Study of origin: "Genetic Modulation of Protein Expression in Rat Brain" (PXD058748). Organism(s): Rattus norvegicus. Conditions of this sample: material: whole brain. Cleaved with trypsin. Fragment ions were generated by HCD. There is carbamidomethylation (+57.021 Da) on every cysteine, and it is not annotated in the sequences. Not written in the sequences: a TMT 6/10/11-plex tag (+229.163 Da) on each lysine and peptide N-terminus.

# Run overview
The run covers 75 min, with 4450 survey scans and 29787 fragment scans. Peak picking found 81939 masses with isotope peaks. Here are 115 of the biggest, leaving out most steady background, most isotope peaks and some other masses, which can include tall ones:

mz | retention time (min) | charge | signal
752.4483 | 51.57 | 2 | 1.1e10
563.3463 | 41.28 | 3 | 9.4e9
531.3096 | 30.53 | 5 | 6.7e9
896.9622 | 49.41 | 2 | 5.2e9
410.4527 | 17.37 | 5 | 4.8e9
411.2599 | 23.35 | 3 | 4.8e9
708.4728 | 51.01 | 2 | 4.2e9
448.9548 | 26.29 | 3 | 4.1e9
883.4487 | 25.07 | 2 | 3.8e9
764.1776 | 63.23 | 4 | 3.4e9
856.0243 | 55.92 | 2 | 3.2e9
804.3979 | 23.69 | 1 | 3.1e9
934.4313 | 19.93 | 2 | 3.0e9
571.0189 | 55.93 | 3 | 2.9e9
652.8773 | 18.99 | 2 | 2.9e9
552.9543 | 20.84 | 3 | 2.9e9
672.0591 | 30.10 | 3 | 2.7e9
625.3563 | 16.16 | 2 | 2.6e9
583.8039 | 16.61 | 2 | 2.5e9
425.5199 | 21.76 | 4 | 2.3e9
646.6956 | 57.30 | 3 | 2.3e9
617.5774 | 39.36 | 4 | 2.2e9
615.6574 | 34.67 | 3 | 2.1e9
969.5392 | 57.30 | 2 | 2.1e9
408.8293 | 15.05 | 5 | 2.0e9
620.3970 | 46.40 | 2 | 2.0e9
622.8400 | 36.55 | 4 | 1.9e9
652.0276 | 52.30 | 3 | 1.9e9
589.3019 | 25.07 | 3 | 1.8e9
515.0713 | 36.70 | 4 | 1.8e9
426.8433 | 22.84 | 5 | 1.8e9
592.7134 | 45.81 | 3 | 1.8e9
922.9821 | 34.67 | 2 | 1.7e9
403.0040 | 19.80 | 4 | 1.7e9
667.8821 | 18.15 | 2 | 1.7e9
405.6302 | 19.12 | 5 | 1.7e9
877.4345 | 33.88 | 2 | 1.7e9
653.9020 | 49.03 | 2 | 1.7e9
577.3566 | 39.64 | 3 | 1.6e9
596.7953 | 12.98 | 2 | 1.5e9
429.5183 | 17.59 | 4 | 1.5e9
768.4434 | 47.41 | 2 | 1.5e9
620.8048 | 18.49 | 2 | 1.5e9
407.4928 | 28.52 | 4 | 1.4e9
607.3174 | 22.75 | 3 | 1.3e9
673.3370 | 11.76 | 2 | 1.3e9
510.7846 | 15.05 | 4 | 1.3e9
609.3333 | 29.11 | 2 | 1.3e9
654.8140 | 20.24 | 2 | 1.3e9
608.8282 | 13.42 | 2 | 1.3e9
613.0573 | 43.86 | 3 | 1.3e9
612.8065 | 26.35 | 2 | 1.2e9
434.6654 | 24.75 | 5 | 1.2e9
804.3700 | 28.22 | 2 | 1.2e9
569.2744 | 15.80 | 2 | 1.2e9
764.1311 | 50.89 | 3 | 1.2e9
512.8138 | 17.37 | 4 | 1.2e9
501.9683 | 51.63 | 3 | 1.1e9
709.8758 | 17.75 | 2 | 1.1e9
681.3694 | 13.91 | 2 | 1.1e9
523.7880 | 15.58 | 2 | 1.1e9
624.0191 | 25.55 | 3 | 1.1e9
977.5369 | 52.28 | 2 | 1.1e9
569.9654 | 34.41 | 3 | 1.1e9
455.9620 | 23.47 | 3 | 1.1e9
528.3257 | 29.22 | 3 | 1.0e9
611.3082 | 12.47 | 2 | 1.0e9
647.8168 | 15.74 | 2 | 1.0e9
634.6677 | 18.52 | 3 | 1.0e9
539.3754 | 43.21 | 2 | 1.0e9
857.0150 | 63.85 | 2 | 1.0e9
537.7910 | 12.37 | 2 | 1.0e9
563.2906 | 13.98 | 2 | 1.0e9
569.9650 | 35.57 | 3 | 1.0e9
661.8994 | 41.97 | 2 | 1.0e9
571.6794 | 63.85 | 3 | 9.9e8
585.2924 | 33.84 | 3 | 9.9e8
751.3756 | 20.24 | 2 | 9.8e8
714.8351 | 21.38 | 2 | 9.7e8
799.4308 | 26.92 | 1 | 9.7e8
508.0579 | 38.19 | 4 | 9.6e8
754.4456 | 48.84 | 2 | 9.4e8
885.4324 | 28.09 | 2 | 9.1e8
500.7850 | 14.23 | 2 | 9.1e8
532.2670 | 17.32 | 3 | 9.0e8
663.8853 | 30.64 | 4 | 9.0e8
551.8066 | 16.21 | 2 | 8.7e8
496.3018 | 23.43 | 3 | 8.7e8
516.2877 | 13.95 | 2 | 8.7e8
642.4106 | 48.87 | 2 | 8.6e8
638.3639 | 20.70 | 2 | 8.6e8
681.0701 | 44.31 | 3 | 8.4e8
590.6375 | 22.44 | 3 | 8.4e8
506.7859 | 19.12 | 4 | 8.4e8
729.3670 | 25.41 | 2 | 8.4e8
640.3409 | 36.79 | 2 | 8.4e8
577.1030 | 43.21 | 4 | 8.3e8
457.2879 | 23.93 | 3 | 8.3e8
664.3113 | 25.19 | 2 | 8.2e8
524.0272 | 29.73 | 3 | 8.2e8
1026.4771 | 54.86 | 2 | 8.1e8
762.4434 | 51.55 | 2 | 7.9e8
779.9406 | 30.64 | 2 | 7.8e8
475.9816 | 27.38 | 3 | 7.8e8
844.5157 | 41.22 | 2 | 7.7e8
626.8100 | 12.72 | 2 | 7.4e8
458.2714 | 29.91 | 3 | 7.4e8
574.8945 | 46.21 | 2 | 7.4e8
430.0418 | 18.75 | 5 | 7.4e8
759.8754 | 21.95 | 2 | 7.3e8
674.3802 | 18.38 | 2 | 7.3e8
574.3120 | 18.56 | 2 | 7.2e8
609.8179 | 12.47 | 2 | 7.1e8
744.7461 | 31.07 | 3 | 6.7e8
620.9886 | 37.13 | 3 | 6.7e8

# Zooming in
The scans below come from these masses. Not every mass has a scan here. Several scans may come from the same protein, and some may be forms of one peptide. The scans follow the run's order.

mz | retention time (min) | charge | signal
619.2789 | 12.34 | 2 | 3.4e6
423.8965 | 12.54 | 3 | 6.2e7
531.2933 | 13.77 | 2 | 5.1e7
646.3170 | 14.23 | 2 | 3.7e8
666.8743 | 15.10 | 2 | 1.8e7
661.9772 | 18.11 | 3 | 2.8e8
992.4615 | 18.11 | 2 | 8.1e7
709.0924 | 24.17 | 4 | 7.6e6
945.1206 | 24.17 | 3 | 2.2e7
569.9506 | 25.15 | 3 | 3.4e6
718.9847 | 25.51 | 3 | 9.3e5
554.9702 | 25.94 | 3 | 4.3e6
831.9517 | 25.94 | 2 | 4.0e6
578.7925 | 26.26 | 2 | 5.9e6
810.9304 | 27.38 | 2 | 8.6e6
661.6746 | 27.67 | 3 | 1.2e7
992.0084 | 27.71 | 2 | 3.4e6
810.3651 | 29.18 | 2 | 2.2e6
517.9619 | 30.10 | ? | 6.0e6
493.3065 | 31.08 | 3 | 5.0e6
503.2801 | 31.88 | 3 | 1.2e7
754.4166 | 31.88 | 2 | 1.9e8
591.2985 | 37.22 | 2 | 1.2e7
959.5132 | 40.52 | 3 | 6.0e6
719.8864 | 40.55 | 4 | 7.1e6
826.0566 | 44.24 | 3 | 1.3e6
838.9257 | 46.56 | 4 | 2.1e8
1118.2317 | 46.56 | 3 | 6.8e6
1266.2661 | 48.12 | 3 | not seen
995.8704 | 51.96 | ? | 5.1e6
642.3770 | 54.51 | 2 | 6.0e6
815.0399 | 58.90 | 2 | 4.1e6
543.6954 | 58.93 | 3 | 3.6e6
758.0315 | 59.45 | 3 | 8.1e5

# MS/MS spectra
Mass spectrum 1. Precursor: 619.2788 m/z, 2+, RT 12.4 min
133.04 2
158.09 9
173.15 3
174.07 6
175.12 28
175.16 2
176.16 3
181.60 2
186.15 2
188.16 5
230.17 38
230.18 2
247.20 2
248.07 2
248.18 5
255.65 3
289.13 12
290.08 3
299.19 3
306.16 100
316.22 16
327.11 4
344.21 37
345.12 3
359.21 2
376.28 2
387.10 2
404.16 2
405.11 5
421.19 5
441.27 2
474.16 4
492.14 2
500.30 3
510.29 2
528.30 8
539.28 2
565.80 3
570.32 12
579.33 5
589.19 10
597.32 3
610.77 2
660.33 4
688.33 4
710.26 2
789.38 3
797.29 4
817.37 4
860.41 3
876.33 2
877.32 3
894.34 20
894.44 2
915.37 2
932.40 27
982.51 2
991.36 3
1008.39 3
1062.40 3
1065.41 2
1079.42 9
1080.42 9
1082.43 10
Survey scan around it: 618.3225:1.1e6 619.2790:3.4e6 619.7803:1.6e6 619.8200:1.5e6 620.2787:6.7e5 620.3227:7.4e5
Assigned peaks: 175.12 -> y1 +R | 306.16 -> y2 +M | 421.19 -> y3 +D | 710.26 -> y5 +CE | 797.29 -> y6 +S | 894.34 -> y7 +P | 344.21 -> b1 +N | 441.27 -> b2 +P | 528.30 -> b3 +S | 688.33 -> b4 +C | 817.37 -> b5 +E | 932.40 -> b6 +D | 158.09 -> y1-NH3 | 289.13 -> y2-NH3 | 404.16 -> y3-NH3 | 876.33 -> y7-H2O | 877.32 -> y7-NH3 | 510.29 -> b3-H2O | 915.37 -> b6-NH3 | 316.22 -> a1 | 500.30 -> a3 | 660.33 -> a4 | 789.38 -> a5 | 610.77 -> parent-NH3²⁺ | 248.07 -> internal SC | 290.08 -> internal CE | 327.11 -> internal PSC-H2O | 345.12 -> internal PSC | 387.10 -> internal CED-H2O | 405.11 -> internal CED | 474.16 -> internal PSCE | 492.14 -> internal SCED | 589.19 -> internal PSCED | 133.04 -> imm C(cam) | 230.17 -> whole tag
Ranking:
1. NPSCEDMR (almost certain, 99%)
Protein: RNA methyltransferase (Mepce, G3V656)

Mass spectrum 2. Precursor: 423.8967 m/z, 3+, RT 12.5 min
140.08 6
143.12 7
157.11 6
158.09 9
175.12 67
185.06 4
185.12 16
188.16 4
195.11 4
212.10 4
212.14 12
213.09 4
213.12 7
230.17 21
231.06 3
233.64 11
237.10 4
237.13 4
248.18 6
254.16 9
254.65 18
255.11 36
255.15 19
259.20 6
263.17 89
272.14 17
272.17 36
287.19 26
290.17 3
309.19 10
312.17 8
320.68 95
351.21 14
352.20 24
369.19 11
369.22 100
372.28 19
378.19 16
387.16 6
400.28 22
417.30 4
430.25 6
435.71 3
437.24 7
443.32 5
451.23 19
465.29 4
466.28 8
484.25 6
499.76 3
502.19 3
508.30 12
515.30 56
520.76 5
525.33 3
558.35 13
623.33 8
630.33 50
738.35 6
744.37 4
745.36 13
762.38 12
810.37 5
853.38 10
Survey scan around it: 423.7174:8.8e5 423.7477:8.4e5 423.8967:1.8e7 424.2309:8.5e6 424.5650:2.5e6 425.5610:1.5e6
Assigned peaks: 175.12 -> y1 +R | 272.17 -> y2 +P | 369.22 -> y3 +P | 185.12 -> y3²⁺ | 525.33 -> y4 +R | 263.17 -> y4²⁺ | 320.68 -> y5²⁺ +D | 378.19 -> y6²⁺ +D | 435.71 -> y7²⁺ +D | 287.19 -> b1 +G | 400.28 -> b2 +L | 515.30 -> b3 +D | 630.33 -> b4 +D | 745.36 -> b5 +D | 451.23 -> b6²⁺ +R | 499.76 -> b7²⁺ +P | 157.11 -> y1-H2O | 158.09 -> y1-NH3 | 254.16 -> y2-H2O | 255.15 -> y2-NH3 | 351.21 -> y3-H2O | 352.20 -> y3-NH3 | 508.30 -> y4-NH3 | 254.65 -> y4-NH3²⁺ | 623.33 -> y5-NH3 | 312.17 -> y5-NH3²⁺ | 738.35 -> y6-NH3 | 369.19 -> y6-H2O²⁺ | 853.38 -> y7-NH3 | 259.20 -> a1 | 372.28 -> a2 | 195.11 -> internal PP | 231.06 -> internal DD | 272.14 -> internal DR | 387.16 -> internal DDR | 502.19 -> internal DDDR | 230.17 -> whole tag
Ranking:
1. GLDDDRPPR (almost certain, 99%)
Protein: Eukaryotic translation initiation factor 3 subunit A (Eif3a, Q1JU68)

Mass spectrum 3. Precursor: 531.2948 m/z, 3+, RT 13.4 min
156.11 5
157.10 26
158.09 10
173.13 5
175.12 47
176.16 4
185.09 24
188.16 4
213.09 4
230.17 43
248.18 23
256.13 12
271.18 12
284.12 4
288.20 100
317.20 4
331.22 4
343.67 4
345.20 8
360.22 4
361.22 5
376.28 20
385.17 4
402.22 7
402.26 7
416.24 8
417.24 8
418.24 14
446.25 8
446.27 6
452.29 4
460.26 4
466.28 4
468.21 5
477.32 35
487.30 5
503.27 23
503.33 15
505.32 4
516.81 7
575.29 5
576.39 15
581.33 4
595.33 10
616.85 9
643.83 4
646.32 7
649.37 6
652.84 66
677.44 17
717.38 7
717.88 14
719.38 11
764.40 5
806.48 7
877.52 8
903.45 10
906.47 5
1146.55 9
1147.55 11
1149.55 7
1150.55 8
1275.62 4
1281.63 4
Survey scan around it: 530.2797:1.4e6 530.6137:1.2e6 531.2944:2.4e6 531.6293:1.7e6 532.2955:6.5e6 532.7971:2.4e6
Assigned peaks: 175.12 -> y1 +R | 288.20 -> y2 +L | 317.20 -> b1 +S | 446.25 -> b2 +E | 402.26 -> b3²⁺ +K | 466.28 -> b4²⁺ +Q | 595.33 -> b6²⁺ +EE | 652.84 -> b7²⁺ +D | 158.09 -> y1-NH3 | 271.18 -> y2-NH3 | 643.83 -> b7-H2O²⁺ | 230.17 -> whole tag
Ranking:
1. SEKQEEDLR (highly likely, 95%)
Protein: protein-serine/threonine phosphatase (Ssh2, A0ABK0L091)

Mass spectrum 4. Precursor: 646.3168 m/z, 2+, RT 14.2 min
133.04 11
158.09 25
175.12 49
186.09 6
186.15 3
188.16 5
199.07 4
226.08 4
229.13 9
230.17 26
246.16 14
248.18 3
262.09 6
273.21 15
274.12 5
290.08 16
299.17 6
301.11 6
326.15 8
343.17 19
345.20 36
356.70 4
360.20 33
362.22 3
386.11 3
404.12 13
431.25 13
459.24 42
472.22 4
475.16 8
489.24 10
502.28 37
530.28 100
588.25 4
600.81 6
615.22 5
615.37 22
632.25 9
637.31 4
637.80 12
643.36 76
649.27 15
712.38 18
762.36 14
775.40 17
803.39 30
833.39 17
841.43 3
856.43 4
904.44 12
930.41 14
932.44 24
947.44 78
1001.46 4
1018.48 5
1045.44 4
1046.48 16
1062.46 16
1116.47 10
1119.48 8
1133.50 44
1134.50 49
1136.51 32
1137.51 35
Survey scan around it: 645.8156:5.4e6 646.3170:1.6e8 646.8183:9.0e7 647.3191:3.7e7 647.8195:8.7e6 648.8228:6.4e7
Assigned peaks: 175.12 -> y1 +R | 246.16 -> y2 +A | 360.20 -> y3 +N | 489.24 -> y4 +E | 649.27 -> y5 +C | 762.36 -> y6 +L | 833.39 -> y7 +A | 947.44 -> y8 +N | 345.20 -> b1 +D | 459.24 -> b2 +N | 530.28 -> b3 +A | 643.36 -> b4 +L | 803.39 -> b5 +C | 932.44 -> b6 +E | 1046.48 -> b7 +N | 158.09 -> y1-NH3 | 229.13 -> y2-NH3 | 343.17 -> y3-NH3 | 472.22 -> y4-NH3 | 632.25 -> y5-NH3 | 930.41 -> y8-NH3 | 431.25 -> a2 | 502.28 -> a3 | 615.37 -> a4 | 775.40 -> a5 | 904.44 -> a6 | 1018.48 -> a7 | 637.31 -> parent-H2O²⁺ | 637.80 -> parent-NH3²⁺ | 186.09 -> internal NA | 262.09 -> internal CE-CO | 274.12 -> internal LC | 290.08 -> internal CE | 299.17 -> internal NAL | 386.11 -> internal CEN-H2O | 404.12 -> internal CEN | 475.16 -> internal CENA | 133.04 -> imm C(cam) | 230.17 -> whole tag
Ranking:
1. DNALCENAR (almost certain, 99%)
Protein: Leucine-rich glioma-inactivated protein 1 (Lgi1, Q8K4Y5)

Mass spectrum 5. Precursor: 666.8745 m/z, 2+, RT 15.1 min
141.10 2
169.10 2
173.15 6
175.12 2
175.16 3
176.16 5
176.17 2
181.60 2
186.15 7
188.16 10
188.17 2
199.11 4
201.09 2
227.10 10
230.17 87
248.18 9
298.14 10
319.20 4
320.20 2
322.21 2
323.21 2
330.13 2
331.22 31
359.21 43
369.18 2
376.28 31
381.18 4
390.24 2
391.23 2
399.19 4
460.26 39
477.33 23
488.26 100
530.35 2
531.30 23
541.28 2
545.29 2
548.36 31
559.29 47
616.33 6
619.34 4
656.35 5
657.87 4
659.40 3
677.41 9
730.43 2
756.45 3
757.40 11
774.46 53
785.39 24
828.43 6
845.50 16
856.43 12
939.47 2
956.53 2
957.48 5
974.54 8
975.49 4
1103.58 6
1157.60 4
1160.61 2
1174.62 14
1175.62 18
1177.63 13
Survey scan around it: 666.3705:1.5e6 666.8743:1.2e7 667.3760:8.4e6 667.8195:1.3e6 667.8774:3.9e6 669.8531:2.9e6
Assigned peaks: 376.28 -> y1 +K | 477.33 -> y2 +T | 548.36 -> y3 +A | 677.41 -> y4 +E | 774.46 -> y5 +P | 845.50 -> y6 +A | 974.54 -> y7 +E | 359.21 -> b1 +E | 488.26 -> b2 +E | 559.29 -> b3 +A | 656.35 -> b4 +P | 785.39 -> b5 +E | 856.43 -> b6 +A | 957.48 -> b7 +T | 530.35 -> y3-H2O | 659.40 -> y4-H2O | 756.45 -> y5-H2O | 956.53 -> y7-H2O | 541.28 -> b3-H2O | 939.47 -> b7-H2O | 331.22 -> a1 | 460.26 -> a2 | 531.30 -> a3 | 757.40 -> a5 | 828.43 -> a6 | 657.87 -> parent-H2O²⁺ | 141.10 -> internal AP-CO | 169.10 -> internal AP | 199.11 -> internal PE-CO | 201.09 -> internal EA | 227.10 -> internal PE | 298.14 -> internal EAP | 369.18 -> internal APEA | 399.19 -> internal PEAT | 230.17 -> whole tag
Ranking:
1. EEAPEATK (almost certain, 99%)
Protein: Microtubule-associated protein 1B (Map1b, P15205)

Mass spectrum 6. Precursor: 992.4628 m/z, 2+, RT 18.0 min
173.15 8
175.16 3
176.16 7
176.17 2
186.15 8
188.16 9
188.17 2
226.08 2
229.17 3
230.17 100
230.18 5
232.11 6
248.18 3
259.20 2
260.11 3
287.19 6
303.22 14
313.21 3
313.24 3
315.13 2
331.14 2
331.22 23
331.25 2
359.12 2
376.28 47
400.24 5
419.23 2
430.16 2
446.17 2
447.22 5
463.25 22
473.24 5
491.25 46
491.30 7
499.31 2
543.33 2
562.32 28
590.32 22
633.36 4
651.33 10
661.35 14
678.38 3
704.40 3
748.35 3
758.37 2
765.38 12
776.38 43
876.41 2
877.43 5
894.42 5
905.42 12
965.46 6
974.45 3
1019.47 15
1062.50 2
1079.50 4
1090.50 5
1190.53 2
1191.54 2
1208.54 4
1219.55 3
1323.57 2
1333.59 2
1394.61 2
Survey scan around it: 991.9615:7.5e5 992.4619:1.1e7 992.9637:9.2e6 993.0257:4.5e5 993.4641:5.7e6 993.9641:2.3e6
Assigned peaks: 376.28 -> y1 +K | 491.30 -> y2 +D | 651.33 -> y3 +C | 765.38 -> y4 +N | 894.42 -> y5 +E | 965.46 -> y6 +A | 1079.50 -> y7 +N | 1208.54 -> y8 +E | 1323.57 -> y9 +D | 1394.61 -> y10 +A | 331.22 -> b1 +T | 491.25 -> b2 +C | 590.32 -> b3 +V | 661.35 -> b4 +A | 776.38 -> b5 +D | 905.42 -> b6 +E | 1019.47 -> b7 +N | 1090.50 -> b8 +A | 1219.55 -> b9 +E | 1333.59 -> b10 +N | 748.35 -> y4-NH3 | 876.41 -> y5-H2O | 1190.53 -> y8-H2O | 473.24 -> b2-H2O | 758.37 -> b5-H2O | 303.22 -> a1 | 463.25 -> a2 | 562.32 -> a3 | 633.36 -> a4 | 877.43 -> a6 | 1062.50 -> a8 | 232.11 -> internal CV-CO | 260.11 -> internal CV | 315.13 -> internal ENA | 331.14 -> internal CVA | 359.12 -> internal DEN | 430.16 -> internal ADEN | 446.17 -> internal CVAD | 230.17 -> whole tag | 1191.54 -> y8-H2O 13C
Ranking:
1. TCVADENAENCDK (almost certain, 99%)
Protein: Albumin (Alb, P02770)

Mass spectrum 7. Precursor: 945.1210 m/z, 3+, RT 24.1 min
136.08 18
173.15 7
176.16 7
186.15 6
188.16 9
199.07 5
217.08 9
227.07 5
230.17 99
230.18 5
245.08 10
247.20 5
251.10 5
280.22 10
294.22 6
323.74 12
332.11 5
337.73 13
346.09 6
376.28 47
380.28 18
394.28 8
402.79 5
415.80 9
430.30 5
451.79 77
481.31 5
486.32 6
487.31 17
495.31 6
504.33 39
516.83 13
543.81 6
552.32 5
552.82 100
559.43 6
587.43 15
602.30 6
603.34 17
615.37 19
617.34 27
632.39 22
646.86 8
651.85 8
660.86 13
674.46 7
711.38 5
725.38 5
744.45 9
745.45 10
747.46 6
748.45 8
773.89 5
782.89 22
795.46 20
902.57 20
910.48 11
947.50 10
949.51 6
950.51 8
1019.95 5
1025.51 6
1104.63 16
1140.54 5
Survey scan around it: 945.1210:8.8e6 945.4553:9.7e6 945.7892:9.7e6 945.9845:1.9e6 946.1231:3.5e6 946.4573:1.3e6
Assigned peaks: 376.28 -> y1 +K | 504.33 -> y2 +Q | 632.39 -> y3 +Q | 795.46 -> y4 +Y | 910.48 -> y5 +D | 1025.51 -> y6 +D | 1140.54 -> y7 +D | 587.43 -> b1 +K | 294.22 -> b1²⁺ | 674.46 -> b2 +S | 337.73 -> b2²⁺ | 394.28 -> b3²⁺ +L | 902.57 -> b4 +D | 451.79 -> b4²⁺ | 495.31 -> b5²⁺ +S | 1104.63 -> b6 +D | 552.82 -> b6²⁺ | 617.34 -> b7²⁺ +E | 660.86 -> b8²⁺ +S | 725.38 -> b9²⁺ +E | 782.89 -> b10²⁺ +D | 1019.95 -> b14²⁺ | 486.32 -> y2-H2O | 487.31 -> y2-NH3 | 615.37 -> y3-NH3 | 543.81 -> b6-H2O²⁺ | 651.85 -> b8-H2O²⁺ | 773.89 -> b10-H2O²⁺ | 559.43 -> a1 | 199.07 -> internal ES-H2O | 217.08 -> internal ES | 227.07 -> internal DE-H2O | 245.08 -> internal DE | 332.11 -> internal SDE | 346.09 -> internal DDD | 136.08 -> imm Y | 230.17 -> whole tag
Ranking:
1. KSLDSDESEDEDDDYQQK (almost certain, 99%)
Protein: 28 kDa heat- and acid-stable phosphoprotein (Pdap1, Q62785)

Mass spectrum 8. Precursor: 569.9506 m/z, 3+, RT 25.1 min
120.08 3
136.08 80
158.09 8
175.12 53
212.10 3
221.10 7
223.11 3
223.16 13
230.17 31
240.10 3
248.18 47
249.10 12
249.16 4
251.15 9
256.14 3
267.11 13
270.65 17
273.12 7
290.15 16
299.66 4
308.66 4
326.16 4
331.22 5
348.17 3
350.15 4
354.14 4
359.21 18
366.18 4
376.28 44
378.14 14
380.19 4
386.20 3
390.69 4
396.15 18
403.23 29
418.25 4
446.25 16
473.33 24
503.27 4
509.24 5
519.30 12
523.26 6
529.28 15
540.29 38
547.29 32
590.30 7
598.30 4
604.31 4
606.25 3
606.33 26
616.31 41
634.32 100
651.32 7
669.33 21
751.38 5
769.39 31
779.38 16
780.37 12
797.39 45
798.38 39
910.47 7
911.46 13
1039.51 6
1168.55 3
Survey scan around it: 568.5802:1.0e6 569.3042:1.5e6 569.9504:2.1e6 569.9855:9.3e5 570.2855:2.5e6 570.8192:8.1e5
Assigned peaks: 175.12 -> y1 +R | 290.15 -> y2 +D | 403.23 -> y3 +I | 540.29 -> y4 +H | 270.65 -> y4²⁺ | 669.33 -> y5 +E | 798.38 -> y6 +E | 911.46 -> y7 +I | 359.21 -> b1 +E | 446.25 -> b2 +S | 547.29 -> b3 +T | 634.32 -> b4 +S | 797.39 -> b5 +Y | 910.47 -> b6 +I | 1039.51 -> b7 +E | 1168.55 -> b8 +E | 158.09 -> y1-NH3 | 273.12 -> y2-NH3 | 386.20 -> y3-NH3 | 523.26 -> y4-NH3 | 651.32 -> y5-H2O | 326.16 -> y5-H2O²⁺ | 780.37 -> y6-H2O | 390.69 -> y6-H2O²⁺ | 529.28 -> b3-H2O | 616.31 -> b4-H2O | 779.38 -> b5-H2O | 331.22 -> a1 | 418.25 -> a2 | 519.30 -> a3 | 606.33 -> a4 | 769.39 -> a5 | 223.16 -> internal HI-CO | 249.10 -> internal EH-H2O | 251.15 -> internal HI | 267.11 -> internal EH | 366.18 -> internal HID | 378.14 -> internal EEH-H2O | 380.19 -> internal EHI | 396.15 -> internal EEH | 509.24 -> internal IEEH | 136.08 -> imm Y | 230.17 -> whole tag
Ranking:
1. ESTSYIEEHIDR (almost certain, 99%)
Protein: Vacuolar protein sorting-associated protein 33B (Vps33b, Q63616)

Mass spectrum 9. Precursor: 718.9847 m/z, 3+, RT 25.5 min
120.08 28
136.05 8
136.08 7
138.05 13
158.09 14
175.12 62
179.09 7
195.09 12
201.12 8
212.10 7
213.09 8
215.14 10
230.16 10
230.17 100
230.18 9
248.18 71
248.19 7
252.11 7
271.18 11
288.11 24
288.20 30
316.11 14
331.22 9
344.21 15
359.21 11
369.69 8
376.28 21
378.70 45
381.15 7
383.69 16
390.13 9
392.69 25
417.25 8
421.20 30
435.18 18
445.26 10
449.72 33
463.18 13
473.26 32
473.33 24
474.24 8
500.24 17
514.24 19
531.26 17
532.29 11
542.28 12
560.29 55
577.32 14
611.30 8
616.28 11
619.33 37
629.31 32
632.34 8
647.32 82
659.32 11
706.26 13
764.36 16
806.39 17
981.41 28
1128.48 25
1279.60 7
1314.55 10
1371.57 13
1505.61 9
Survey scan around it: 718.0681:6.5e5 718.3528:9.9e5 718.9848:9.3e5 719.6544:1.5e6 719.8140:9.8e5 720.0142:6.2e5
Assigned peaks: 175.12 -> y1 +R | 288.20 -> y2 +L | 417.25 -> y3 +E | 764.36 -> y6 +SME | 981.41 -> y8 +GC | 1128.48 -> y9 +F | 1314.55 -> y11 +GE | 1371.57 -> y12 +G | 344.21 -> b1 +N | 473.26 -> b2 +E | 560.29 -> b3 +S | 647.32 -> b4 +S | 392.69 -> b5²⁺ +H | 421.20 -> b6²⁺ +G | 449.72 -> b7²⁺ +G | 514.24 -> b8²⁺ +E | 616.28 -> b10²⁺ +FG | 158.09 -> y1-NH3 | 271.18 -> y2-NH3 | 659.32 -> y5-H2O | 542.28 -> b3-H2O | 629.31 -> b4-H2O | 383.69 -> b5-H2O²⁺ | 445.26 -> a2 | 532.29 -> a3 | 619.33 -> a4 | 195.09 -> internal HG | 252.11 -> internal HGG | 381.15 -> internal HGGE | 390.13 -> internal MEE | 120.08 -> imm F | 230.17 -> whole tag
Ranking:
1. NESSHGGEFGCSMEELR (almost certain, 99%)
Protein: Plasma membrane calcium-transporting ATPase 2 (Atp2b2, P11506)

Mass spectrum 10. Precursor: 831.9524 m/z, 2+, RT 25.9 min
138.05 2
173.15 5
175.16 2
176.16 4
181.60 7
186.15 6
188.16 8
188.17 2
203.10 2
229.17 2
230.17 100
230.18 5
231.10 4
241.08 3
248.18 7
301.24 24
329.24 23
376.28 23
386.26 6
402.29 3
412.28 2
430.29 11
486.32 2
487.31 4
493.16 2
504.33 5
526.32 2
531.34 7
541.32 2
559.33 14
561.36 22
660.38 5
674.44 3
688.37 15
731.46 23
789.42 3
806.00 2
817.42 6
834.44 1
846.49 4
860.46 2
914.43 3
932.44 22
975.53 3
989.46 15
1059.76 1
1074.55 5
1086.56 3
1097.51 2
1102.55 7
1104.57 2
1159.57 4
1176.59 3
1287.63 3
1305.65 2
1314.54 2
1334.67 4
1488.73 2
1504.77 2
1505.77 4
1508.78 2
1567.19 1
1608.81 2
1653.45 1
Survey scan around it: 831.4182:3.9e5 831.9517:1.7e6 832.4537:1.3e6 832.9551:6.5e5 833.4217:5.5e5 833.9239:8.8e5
Assigned peaks: 376.28 -> y1 +K | 504.33 -> y2 +Q | 561.36 -> y3 +G | 674.44 -> y4 +L | 731.46 -> y5 +G | 846.49 -> y6 +D | 975.53 -> y7 +E | 1104.57 -> y8 +E | 1334.67 -> y10 +TE | 329.24 -> b1 +V | 430.29 -> b2 +T | 559.33 -> b3 +E | 688.37 -> b4 +E | 817.42 -> b5 +E | 932.44 -> b6 +D | 989.46 -> b7 +G | 1102.55 -> b8 +L | 1159.57 -> b9 +G | 1287.63 -> b10 +Q | 486.32 -> y2-H2O | 487.31 -> y2-NH3 | 1086.56 -> y8-H2O | 412.28 -> b2-H2O | 541.32 -> b3-H2O | 914.43 -> b6-H2O | 301.24 -> a1 | 402.29 -> a2 | 531.34 -> a3 | 660.38 -> a4 | 789.42 -> a5 | 1074.55 -> a8 | 203.10 -> internal TE-CO | 231.10 -> internal TE | 230.17 -> whole tag
Ranking:
1. VTEEEDGLGQK (almost certain, 99%)
Protein: RCSD domain containing 1 (Rcsd1, A0A8I5YCC4)

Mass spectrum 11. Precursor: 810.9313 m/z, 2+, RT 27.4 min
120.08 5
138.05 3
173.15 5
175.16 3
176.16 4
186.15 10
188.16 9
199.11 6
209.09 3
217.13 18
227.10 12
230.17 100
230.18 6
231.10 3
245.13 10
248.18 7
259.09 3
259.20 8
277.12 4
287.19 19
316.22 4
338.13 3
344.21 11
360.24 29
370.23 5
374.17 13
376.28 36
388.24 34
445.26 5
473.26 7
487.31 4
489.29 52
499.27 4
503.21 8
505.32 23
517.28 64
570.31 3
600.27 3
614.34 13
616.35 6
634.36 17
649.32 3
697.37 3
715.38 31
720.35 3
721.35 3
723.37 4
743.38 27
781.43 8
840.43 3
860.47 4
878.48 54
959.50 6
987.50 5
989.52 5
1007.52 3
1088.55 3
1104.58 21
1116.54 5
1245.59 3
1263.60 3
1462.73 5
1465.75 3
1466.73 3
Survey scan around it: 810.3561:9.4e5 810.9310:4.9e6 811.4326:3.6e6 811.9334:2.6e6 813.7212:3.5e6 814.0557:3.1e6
Assigned peaks: 376.28 -> y1 +K | 505.32 -> y2 +E | 634.36 -> y3 +E | 781.43 -> y4 +F | 878.48 -> y5 +P | 1007.52 -> y6 +E | 1104.58 -> y7 +P | 287.19 -> b1 +G | 388.24 -> b2 +T | 517.28 -> b3 +E | 614.34 -> b4 +P | 743.38 -> b5 +E | 840.43 -> b6 +P | 987.50 -> b7 +F | 1116.54 -> b8 +E | 1245.59 -> b9 +E | 487.31 -> y2-H2O | 616.35 -> y3-H2O | 860.47 -> y5-H2O | 989.52 -> y6-H2O | 370.23 -> b2-H2O | 499.27 -> b3-H2O | 259.20 -> a1 | 360.24 -> a2 | 489.29 -> a3 | 715.38 -> a5 | 959.50 -> a7 | 1088.55 -> a8 | 199.11 -> internal EP-CO | 209.09 -> internal EP-H2O | 217.13 -> internal PF-CO | 227.10 -> internal EP | 231.10 -> internal TE | 245.13 -> internal PF | 259.09 -> internal EE | 277.12 -> internal FE | 374.17 -> internal EPF | 503.21 -> internal EPFE | 600.27 -> internal PEPFE | 120.08 -> imm F | 230.17 -> whole tag
Ranking:
1. GTEPEPFEEK (almost certain, 99%)
Protein: Large ribosomal subunit protein uL2m (Mrpl2, Q498T4)

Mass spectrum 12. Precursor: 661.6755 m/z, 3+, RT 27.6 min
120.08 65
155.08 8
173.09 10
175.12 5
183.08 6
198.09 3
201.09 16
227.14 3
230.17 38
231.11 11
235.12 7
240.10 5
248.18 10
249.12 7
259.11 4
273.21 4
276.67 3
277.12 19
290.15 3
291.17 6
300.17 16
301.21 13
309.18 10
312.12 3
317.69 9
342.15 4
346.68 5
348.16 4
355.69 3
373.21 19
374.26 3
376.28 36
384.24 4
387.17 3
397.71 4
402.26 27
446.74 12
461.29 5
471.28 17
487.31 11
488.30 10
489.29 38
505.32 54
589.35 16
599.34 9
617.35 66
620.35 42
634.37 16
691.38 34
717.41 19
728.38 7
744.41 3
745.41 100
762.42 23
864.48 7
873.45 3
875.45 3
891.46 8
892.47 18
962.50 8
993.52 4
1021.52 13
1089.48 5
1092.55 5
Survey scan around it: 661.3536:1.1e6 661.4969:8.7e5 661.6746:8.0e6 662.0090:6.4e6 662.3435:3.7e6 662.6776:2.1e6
Assigned peaks: 376.28 -> y1 +K | 505.32 -> y2 +E | 620.35 -> y3 +D | 691.38 -> y4 +A | 762.42 -> y5 +A | 891.46 -> y6 +E | 962.50 -> y7 +A | 301.21 -> b1 +A | 402.26 -> b2 +T | 489.29 -> b3 +S | 617.35 -> b4 +Q | 745.41 -> b5 +Q | 892.47 -> b6 +F | 1021.52 -> b7 +E | 1092.55 -> b8 +A | 487.31 -> y2-H2O | 744.41 -> y5-H2O | 873.45 -> y6-H2O | 384.24 -> b2-H2O | 471.28 -> b3-H2O | 599.34 -> b4-H2O | 728.38 -> b5-NH3 | 875.45 -> b6-NH3 | 273.21 -> a1 | 374.26 -> a2 | 461.29 -> a3 | 589.35 -> a4 | 717.41 -> a5 | 864.48 -> a6 | 993.52 -> a7 | 173.09 -> internal EA-CO | 183.08 -> internal EA-H2O | 201.09 -> internal EA | 249.12 -> internal FE-CO | 259.11 -> internal FE-H2O | 277.12 -> internal FE | 348.16 -> internal FEA | 120.08 -> imm F | 230.17 -> whole tag
Ranking:
1. ATSQQFEAEAADEK (almost certain, 99%)
Protein: Tetratricopeptide repeat domain 33 (Ttc33, A0ABK0LRU6)

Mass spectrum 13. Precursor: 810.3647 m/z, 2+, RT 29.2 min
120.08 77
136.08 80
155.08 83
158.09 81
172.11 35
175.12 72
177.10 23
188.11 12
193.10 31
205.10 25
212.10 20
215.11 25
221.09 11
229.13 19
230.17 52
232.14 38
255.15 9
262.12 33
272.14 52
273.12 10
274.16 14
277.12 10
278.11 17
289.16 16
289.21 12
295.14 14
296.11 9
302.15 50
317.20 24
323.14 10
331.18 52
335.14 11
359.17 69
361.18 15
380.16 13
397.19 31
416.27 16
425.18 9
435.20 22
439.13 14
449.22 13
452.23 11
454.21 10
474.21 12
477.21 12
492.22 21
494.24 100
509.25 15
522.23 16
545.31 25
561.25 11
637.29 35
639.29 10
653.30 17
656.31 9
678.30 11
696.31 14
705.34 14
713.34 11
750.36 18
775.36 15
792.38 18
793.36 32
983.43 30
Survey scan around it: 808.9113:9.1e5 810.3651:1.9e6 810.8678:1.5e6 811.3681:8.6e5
Assigned peaks: 175.12 -> y1 +R | 232.14 -> y2 +G | 361.18 -> y3 +E | 637.29 -> y5 +FE | 317.20 -> b1 +S | 416.27 -> b2 +V | 545.31 -> b3 +E | 705.34 -> b4 +C | 983.43 -> b6 +YD | 158.09 -> y1-NH3 | 215.11 -> y2-NH3 | 289.21 -> a1 | 439.13 -> internal CYD | 120.08 -> imm F | 136.08 -> imm Y | 230.17 -> whole tag
Ranking:
1. SVECYDFEEGR (almost certain, 99%)
Protein: Kelch-like protein 3 (Klhl3, F1LZ52)

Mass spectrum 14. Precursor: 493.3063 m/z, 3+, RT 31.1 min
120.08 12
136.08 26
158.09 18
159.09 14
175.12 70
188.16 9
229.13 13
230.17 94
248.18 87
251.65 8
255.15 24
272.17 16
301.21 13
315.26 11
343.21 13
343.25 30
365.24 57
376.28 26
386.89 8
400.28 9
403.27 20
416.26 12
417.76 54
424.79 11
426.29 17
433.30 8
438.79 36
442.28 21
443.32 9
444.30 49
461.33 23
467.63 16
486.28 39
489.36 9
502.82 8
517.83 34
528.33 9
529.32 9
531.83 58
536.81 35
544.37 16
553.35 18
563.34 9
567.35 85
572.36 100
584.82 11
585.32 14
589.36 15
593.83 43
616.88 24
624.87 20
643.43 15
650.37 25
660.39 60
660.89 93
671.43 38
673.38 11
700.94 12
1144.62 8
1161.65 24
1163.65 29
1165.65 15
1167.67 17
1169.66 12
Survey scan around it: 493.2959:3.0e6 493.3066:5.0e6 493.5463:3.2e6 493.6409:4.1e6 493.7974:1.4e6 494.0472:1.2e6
Assigned peaks: 175.12 -> y1 +R | 416.26 -> y4 +AVA | 673.38 -> y6 +AW | 589.36 -> y8²⁺ +FK | 301.21 -> b1 +A | 403.27 -> b3²⁺ +FK | 438.79 -> b4²⁺ +A | 531.83 -> b5²⁺ +W | 567.35 -> b6²⁺ +A | 616.88 -> b7²⁺ +V | 158.09 -> y1-NH3 | 229.13 -> y2-NH3 | 585.32 -> y5-NH3 | 120.08 -> imm F | 159.09 -> imm W | 230.17 -> whole tag
Ranking:
1. AFKAWAVAR (almost certain, 99%)
Protein: Albumin (Alb, P02770)

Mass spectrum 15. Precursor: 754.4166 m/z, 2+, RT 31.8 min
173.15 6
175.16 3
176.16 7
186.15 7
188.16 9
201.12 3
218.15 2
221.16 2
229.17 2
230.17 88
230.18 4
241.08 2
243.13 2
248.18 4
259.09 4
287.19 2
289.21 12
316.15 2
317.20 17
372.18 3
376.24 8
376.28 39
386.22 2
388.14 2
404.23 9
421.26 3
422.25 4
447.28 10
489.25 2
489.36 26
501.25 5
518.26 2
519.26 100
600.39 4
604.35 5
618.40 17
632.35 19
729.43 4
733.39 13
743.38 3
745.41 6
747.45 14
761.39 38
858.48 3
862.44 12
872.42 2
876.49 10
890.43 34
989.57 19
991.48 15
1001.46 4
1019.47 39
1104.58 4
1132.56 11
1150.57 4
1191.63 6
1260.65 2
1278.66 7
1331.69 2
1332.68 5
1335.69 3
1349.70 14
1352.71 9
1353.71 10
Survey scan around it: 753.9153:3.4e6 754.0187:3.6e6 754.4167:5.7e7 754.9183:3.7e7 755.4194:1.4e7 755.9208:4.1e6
Assigned peaks: 376.28 -> y1 +K | 489.36 -> y2 +L | 618.40 -> y3 +E | 747.45 -> y4 +E | 876.49 -> y5 +E | 989.57 -> y6 +L | 1191.63 -> y8 +SD | 317.20 -> b1 +S | 404.23 -> b2 +S | 519.26 -> b3 +D | 632.35 -> b4 +L | 761.39 -> b5 +E | 890.43 -> b6 +E | 1019.47 -> b7 +E | 1132.56 -> b8 +L | 600.39 -> y3-H2O | 729.43 -> y4-H2O | 858.48 -> y5-H2O | 386.22 -> b2-H2O | 501.25 -> b3-H2O | 743.38 -> b5-H2O | 872.42 -> b6-H2O | 1001.46 -> b7-H2O | 289.21 -> a1 | 376.24 -> a2 | 604.35 -> a4 | 733.39 -> a5 | 862.44 -> a6 | 991.48 -> a7 | 745.41 -> parent-H2O²⁺ | 241.08 -> internal EE-H2O | 243.13 -> internal LE | 259.09 -> internal EE | 316.15 -> internal SDL | 372.18 -> internal LEE | 388.14 -> internal EEE | 230.17 -> whole tag
Ranking:
1. SSDLEEELK (almost certain, 99%)
Protein: Tropomyosin alpha-4 chain (Tpm4, P09495)

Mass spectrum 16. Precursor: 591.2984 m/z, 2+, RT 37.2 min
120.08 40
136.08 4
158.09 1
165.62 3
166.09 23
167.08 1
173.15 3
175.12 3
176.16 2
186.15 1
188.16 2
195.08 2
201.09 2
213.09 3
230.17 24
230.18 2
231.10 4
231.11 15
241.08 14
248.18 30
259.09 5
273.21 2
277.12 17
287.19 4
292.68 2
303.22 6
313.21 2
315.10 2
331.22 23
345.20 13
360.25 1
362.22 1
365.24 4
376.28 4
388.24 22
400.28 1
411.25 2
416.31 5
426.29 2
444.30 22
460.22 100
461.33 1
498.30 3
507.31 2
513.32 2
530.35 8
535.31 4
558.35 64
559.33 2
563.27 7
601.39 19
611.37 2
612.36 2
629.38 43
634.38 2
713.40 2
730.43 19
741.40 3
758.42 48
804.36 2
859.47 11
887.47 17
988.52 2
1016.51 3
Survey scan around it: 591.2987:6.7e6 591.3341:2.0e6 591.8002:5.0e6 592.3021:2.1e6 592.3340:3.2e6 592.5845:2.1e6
Assigned peaks: 166.09 -> y1 +F | 331.22 -> b1 +T | 444.30 -> b2 +L | 558.35 -> b3 +N | 629.38 -> b4 +A | 758.42 -> b5 +E | 887.47 -> b6 +E | 1016.51 -> b7 +E | 277.12 -> y2-H2O | 426.29 -> b2-H2O | 611.37 -> b4-H2O | 612.36 -> b4-NH3 | 741.40 -> b5-NH3 | 303.22 -> a1 | 416.31 -> a2 | 530.35 -> a3 | 601.39 -> a4 | 730.43 -> a5 | 859.47 -> a6 | 988.52 -> a7 | 201.09 -> internal AE | 231.10 -> internal EE-CO | 241.08 -> internal EE-H2O | 259.09 -> internal EE | 120.08 -> imm F | 230.17 -> whole tag
Ranking:
1. TLNAEEEF (almost certain, 99%)
Protein: threonine--tRNA ligase (Tars3, A0A8I6AAW1)

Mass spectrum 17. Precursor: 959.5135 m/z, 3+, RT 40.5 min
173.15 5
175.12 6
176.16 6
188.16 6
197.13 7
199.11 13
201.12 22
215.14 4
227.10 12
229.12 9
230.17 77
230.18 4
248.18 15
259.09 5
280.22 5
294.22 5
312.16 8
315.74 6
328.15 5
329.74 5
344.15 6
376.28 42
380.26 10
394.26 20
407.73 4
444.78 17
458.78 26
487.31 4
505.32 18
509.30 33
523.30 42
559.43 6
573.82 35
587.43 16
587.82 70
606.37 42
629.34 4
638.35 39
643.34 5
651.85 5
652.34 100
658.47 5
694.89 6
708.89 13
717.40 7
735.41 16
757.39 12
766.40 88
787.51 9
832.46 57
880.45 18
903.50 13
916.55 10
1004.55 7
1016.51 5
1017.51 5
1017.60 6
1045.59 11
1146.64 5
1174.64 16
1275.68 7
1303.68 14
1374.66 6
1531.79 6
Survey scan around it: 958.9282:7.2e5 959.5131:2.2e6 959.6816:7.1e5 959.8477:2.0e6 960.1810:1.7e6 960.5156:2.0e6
Assigned peaks: 376.28 -> y1 +K | 505.32 -> y2 +E | 606.37 -> y3 +T | 735.41 -> y4 +E | 832.46 -> y5 +P | 903.50 -> y6 +A | 1004.55 -> y7 +T | 587.43 -> b1 +K | 294.22 -> b1²⁺ | 658.47 -> b2 +A | 329.74 -> b2²⁺ | 787.51 -> b3 +E | 394.26 -> b3²⁺ | 916.55 -> b4 +E | 458.78 -> b4²⁺ | 1045.59 -> b5 +E | 523.30 -> b5²⁺ | 1174.64 -> b6 +E | 587.82 -> b6²⁺ | 1303.68 -> b7 +E | 652.34 -> b7²⁺ | 708.89 -> b8²⁺ +I | 1531.79 -> b9 +D | 766.40 -> b9²⁺ | 880.45 -> b11²⁺ +ID | 487.31 -> y2-H2O | 717.40 -> y4-H2O | 407.73 -> y5-H2O²⁺ | 643.34 -> b7-H2O²⁺ | 757.39 -> b9-H2O²⁺ | 559.43 -> a1 | 1017.60 -> a5 | 1146.64 -> a6 | 1275.68 -> a7 | 197.13 -> internal LT-H2O | 199.11 -> internal PE-CO | 201.12 -> internal ID-CO | 215.14 -> internal LT | 227.10 -> internal PE | 229.12 -> internal ID | 259.09 -> internal EE | 328.15 -> internal PET | 344.15 -> internal DID | 230.17 -> whole tag
Ranking:
1. KAEEEEEIDIDLTAPETEK (almost certain, 99%)
Protein: Purkinje cell protein 4-like 1 (Pcp4l1, A0A8I6AUS6)

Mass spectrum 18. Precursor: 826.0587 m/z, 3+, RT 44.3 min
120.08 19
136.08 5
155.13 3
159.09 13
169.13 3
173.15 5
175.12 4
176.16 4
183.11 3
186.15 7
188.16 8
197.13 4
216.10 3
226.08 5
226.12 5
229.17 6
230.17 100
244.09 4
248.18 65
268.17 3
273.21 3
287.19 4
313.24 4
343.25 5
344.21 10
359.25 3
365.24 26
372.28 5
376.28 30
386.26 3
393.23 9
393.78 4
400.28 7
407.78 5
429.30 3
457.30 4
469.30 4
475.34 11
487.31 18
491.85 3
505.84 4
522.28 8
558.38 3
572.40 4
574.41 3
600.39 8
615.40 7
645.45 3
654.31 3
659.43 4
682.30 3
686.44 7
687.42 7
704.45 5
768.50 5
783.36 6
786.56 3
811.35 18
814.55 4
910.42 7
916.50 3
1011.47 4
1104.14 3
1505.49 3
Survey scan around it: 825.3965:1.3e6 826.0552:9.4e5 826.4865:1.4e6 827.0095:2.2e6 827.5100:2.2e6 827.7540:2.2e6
Assigned peaks: 376.28 -> y1 +K | 475.34 -> y2 +V | 393.23 -> b1 +Y | 522.28 -> b2 +E | 682.30 -> b3 +C | 811.35 -> b4 +E | 910.42 -> b5 +V | 1011.47 -> b6 +T | 359.25 -> y1-NH3 | 558.38 -> y3-CH4SO | 615.40 -> y4-CH4SO | 686.44 -> y5-CH4SO | 916.50 -> y7-CH4SO | 365.24 -> a1 | 654.31 -> a3 | 783.36 -> a4 | 244.09 -> internal DAG | 136.08 -> imm Y | 230.17 -> whole tag
Ranking:
1. YECEVTNELEDDAGM[Oxidation]VK (almost certain, 99%)
Protein: Hyaluronan and proteoglycan link protein 4 (Hapln4, A0ABK0LGA2)

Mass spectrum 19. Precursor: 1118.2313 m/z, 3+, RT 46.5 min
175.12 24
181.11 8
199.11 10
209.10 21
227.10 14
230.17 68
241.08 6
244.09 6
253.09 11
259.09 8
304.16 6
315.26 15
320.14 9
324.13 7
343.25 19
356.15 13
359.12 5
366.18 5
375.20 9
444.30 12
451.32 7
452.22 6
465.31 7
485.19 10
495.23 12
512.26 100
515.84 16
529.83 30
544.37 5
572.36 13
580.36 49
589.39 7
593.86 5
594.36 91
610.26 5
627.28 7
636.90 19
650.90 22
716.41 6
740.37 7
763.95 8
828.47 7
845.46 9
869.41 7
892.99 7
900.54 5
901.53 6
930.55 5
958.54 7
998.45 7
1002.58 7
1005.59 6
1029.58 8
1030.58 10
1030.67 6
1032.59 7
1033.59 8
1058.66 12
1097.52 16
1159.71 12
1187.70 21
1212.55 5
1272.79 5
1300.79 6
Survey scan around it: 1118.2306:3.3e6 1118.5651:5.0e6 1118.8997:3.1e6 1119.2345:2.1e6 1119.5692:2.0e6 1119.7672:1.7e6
Assigned peaks: 175.12 -> y1 +R | 304.16 -> y2 +E | 375.20 -> y3 +A | 512.26 -> y4 +H | 627.28 -> y5 +D | 740.37 -> y6 +I | 869.41 -> y7 +E | 998.45 -> y8 +E | 1097.52 -> y9 +V | 1212.55 -> y10 +D | 343.25 -> b1 +L | 444.30 -> b2 +T | 572.36 -> b3 +Q | 465.31 -> b4²⁺ +K | 1058.66 -> b5 +E | 529.83 -> b5²⁺ | 1187.70 -> b6 +E | 594.36 -> b6²⁺ | 1300.79 -> b7 +I | 650.90 -> b7²⁺ | 763.95 -> b9²⁺ +PE | 828.47 -> b10²⁺ +E | 892.99 -> b11²⁺ +E | 495.23 -> y4-NH3 | 610.26 -> y5-NH3 | 315.26 -> a1 | 544.37 -> a3 | 1030.67 -> a5 | 1159.71 -> a6 | 1272.79 -> a7 | 181.11 -> internal HA-CO | 199.11 -> internal PE-CO | 209.10 -> internal HA | 227.10 -> internal PE | 241.08 -> internal EE-H2O | 244.09 -> internal NE | 253.09 -> internal DH | 259.09 -> internal EE | 324.13 -> internal DHA | 356.15 -> internal PEE | 359.12 -> internal NED | 366.18 -> internal IDH | 485.19 -> internal PEEE | 716.41 -> internal TQKE | 230.17 -> whole tag
Ranking:
1. LTQKEEIPEEELNEDVEEIDHAER (almost certain, 99%)
Protein: Plasma membrane calcium-transporting ATPase 2 (Atp2b2, P11506)

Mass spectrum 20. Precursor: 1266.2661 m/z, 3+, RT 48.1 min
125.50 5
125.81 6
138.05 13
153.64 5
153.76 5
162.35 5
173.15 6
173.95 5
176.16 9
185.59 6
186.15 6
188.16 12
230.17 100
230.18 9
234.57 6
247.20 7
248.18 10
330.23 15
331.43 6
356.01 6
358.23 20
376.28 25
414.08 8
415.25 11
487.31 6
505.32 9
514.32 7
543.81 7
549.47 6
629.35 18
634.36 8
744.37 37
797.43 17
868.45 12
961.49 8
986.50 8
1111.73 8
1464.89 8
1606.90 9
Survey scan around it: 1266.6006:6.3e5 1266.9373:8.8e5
Assigned peaks: 376.28 -> y1 +K | 505.32 -> y2 +E | 634.36 -> y3 +E | 797.43 -> y4 +Y | 358.23 -> b1 +Q | 415.25 -> b2 +G | 514.32 -> b3 +V | 629.35 -> b4 +D | 744.37 -> b5 +D | 986.50 -> b7 +IE | 487.31 -> y2-H2O | 330.23 -> a1 | 230.17 -> whole tag
Ranking:
1. QGVDDIEKFEDEGAGFEESSEAGDYEEK (highly likely, 90%)
Protein: Microtubule-associated protein 1B (Map1b, P15205)

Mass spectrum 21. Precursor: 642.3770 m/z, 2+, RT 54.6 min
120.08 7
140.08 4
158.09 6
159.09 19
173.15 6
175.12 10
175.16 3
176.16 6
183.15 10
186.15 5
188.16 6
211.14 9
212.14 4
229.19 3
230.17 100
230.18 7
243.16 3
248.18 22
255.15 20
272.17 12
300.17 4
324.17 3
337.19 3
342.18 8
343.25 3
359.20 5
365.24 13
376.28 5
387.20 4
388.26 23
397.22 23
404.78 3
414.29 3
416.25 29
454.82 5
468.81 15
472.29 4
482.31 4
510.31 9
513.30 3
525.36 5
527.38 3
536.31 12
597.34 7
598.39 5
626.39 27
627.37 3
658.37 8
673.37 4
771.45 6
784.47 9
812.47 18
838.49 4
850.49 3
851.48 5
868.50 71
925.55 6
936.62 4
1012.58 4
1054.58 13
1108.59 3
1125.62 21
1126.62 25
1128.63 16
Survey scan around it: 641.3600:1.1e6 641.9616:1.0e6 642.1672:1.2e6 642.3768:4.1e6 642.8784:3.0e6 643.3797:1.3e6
Assigned peaks: 175.12 -> y1 +R | 272.17 -> y2 +P | 359.20 -> y3 +S | 472.29 -> y4 +L | 658.37 -> y5 +W | 771.45 -> y6 +L | 868.50 -> y7 +P | 416.25 -> b1 +W | 513.30 -> b2 +P | 626.39 -> b3 +L | 812.47 -> b4 +W | 925.55 -> b5 +L | 1012.58 -> b6 +S | 158.09 -> y1-NH3 | 255.15 -> y2-NH3 | 342.18 -> y3-NH3 | 850.49 -> y7-H2O | 851.48 -> y7-NH3 | 388.26 -> a1 | 598.39 -> a3 | 784.47 -> a4 | 183.15 -> internal PL-CO | 211.14 -> internal PL | 300.17 -> internal LW | 387.20 -> internal WLS | 397.22 -> internal PLW | 510.31 -> internal PLWL | 597.34 -> internal PLWLS | 159.09 -> imm W | 230.17 -> whole tag
Ranking:
1. WPLWLSPR (almost certain, 99%)
Protein: threonine--tRNA ligase (Tars3, A0A8I6AAW1)

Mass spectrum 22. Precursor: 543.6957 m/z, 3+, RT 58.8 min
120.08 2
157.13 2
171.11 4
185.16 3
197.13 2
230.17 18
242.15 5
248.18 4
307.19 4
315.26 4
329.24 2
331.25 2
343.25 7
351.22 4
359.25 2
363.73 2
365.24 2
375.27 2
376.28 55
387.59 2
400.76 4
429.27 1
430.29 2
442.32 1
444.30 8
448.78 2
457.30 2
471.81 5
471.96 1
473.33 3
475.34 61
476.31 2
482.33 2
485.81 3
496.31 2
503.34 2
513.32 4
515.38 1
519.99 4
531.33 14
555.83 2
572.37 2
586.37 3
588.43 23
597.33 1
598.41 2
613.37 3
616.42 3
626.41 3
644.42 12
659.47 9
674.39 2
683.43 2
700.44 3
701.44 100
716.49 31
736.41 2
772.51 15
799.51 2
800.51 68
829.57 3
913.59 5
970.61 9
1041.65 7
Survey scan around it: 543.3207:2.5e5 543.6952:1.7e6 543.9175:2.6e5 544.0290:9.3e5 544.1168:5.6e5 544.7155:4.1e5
Assigned peaks: 376.28 -> y1 +K | 475.34 -> y2 +V | 588.43 -> y3 +L | 659.47 -> y4 +A | 716.49 -> y5 +G | 829.57 -> y6 +I | 343.25 -> b1 +L | 444.30 -> b2 +T | 531.33 -> b3 +S | 644.42 -> b4 +L | 701.44 -> b5 +G | 800.51 -> b6 +V | 913.59 -> b7 +I | 970.61 -> b8 +G | 1041.65 -> b9 +A | 359.25 -> y1-NH3 | 513.32 -> b3-H2O | 626.41 -> b4-H2O | 683.43 -> b5-H2O | 315.26 -> a1 | 503.34 -> a3 | 616.42 -> a4 | 772.51 -> a6 | 171.11 -> internal LG | 242.15 -> internal IGA | 230.17 -> whole tag
Ranking:
1. LTSLGVIGALVK (almost certain, 99%)
Protein: CCR4-NOT transcription complex subunit 9 (Cnot9, Q5PQL2)

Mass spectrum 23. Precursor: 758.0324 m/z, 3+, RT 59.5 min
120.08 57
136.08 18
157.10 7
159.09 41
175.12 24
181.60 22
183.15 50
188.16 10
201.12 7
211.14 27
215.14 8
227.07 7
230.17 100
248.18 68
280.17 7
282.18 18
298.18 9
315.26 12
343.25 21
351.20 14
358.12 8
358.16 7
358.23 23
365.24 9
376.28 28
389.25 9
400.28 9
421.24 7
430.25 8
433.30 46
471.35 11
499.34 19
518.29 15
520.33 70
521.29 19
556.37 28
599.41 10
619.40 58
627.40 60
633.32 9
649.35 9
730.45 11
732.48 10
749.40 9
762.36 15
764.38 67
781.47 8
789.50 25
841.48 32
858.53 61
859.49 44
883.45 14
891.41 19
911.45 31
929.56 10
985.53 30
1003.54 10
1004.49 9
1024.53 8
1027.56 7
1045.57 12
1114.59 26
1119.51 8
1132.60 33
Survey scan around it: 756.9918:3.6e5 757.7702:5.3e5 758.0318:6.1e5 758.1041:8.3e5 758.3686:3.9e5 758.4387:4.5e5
Assigned peaks: 175.12 -> y1 +R | 389.25 -> y3 +TI | 518.29 -> y4 +E | 633.32 -> y5 +D | 762.36 -> y6 +E | 891.41 -> y7 +E | 1004.49 -> y8 +L | 1119.51 -> y9 +D | 358.23 -> b1 +Q | 521.29 -> b2 +Y | 649.35 -> b3 +Q | 764.38 -> b4 +D | 911.45 -> b5 +F | 1024.53 -> b6 +L | 883.45 -> a5 | 358.16 -> internal LED | 120.08 -> imm F | 136.08 -> imm Y | 230.17 -> whole tag
Ranking:
1. QYQDFLEDLEEDETIR (almost certain, 99%)
Protein: 60S ribosomal export protein NMD3 (Nmd3, F6PUQ7)

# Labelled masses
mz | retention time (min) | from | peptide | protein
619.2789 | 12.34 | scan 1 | NPSCEDMR | Mepce
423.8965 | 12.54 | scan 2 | GLDDDRPPR | Eif3a
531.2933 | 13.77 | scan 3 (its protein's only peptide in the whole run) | SEKQEEDLR | Ssh2 (rests on one peptide)
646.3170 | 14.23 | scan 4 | DNALCENAR | Lgi1
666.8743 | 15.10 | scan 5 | EEAPEATK | Map1b
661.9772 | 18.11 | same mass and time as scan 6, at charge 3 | TCVADENAENCDK | Alb
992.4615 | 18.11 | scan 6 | TCVADENAENCDK | Alb
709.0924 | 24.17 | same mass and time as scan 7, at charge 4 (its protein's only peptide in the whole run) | KSLDSDESEDEDDDYQQK | Pdap1 (rests on one peptide)
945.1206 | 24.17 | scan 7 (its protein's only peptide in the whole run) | KSLDSDESEDEDDDYQQK | Pdap1 (rests on one peptide)
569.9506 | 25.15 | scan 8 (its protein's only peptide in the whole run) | ESTSYIEEHIDR | Vps33b (rests on one peptide)
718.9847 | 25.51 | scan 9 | NESSHGGEFGCSMEELR | Atp2b2
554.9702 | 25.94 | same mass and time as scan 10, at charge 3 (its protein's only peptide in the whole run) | VTEEEDGLGQK | Rcsd1 (rests on one peptide)
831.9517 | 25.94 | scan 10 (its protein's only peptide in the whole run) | VTEEEDGLGQK | Rcsd1 (rests on one peptide)
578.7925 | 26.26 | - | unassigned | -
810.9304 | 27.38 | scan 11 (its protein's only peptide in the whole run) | GTEPEPFEEK | Mrpl2 (rests on one peptide)
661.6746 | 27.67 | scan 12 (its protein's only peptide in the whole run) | ATSQQFEAEAADEK | Ttc33 (rests on one peptide)
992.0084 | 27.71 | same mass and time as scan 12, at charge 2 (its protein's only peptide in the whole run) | ATSQQFEAEAADEK | Ttc33 (rests on one peptide)
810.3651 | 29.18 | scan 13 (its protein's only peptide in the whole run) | SVECYDFEEGR | Klhl3 (rests on one peptide)
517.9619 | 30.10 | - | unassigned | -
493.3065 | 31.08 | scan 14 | AFKAWAVAR | Alb
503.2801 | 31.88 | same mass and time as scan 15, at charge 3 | SSDLEEELK | Tpm4
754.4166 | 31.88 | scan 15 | SSDLEEELK | Tpm4
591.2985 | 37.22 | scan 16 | TLNAEEEF | Tars3
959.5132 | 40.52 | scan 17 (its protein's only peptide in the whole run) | KAEEEEEIDIDLTAPETEK | Pcp4l1 (rests on one peptide)
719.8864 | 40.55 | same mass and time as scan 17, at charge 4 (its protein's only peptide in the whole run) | KAEEEEEIDIDLTAPETEK | Pcp4l1 (rests on one peptide)
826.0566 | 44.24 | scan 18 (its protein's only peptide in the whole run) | YECEVTNELEDDAGM[Oxidation]VK | Hapln4 (rests on one peptide)
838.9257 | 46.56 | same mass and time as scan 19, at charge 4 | LTQKEEIPEEELNEDVEEIDHAER | Atp2b2
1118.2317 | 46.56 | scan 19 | LTQKEEIPEEELNEDVEEIDHAER | Atp2b2
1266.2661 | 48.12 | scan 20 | QGVDDIEKFEDEGAGFEESSEAGDYEEK | Map1b
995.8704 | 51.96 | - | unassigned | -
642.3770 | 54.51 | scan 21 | WPLWLSPR | Tars3
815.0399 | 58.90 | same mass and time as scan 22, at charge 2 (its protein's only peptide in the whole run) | LTSLGVIGALVK | Cnot9 (rests on one peptide)
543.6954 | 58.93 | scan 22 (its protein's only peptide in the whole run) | LTSLGVIGALVK | Cnot9 (rests on one peptide)
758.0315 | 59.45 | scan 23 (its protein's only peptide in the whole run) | QYQDFLEDLEEDETIR | Nmd3 (rests on one peptide)

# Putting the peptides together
- Scans 5 and 20: 2 peptides of Microtubule-associated protein 1B (Map1b, P15205). These scans cover residues 563-570 and 911-938 of its 2461 residues.
- Scans 6 and 14: 2 peptides of Albumin (Alb, P02770). These scans cover residues 76-88 and 234-242 of its 608 residues.
- Scans 9 and 19: 2 peptides of Plasma membrane calcium-transporting ATPase 2 (Atp2b2, P11506). These scans cover residues 16-32 and 1098-1121 of its 1243 residues.
- Scans 16 and 21: 2 peptides of threonine--tRNA ligase (Tars3, A0A8I6AAW1). These scans cover residues 679-686 and 783-790 of its 790 residues.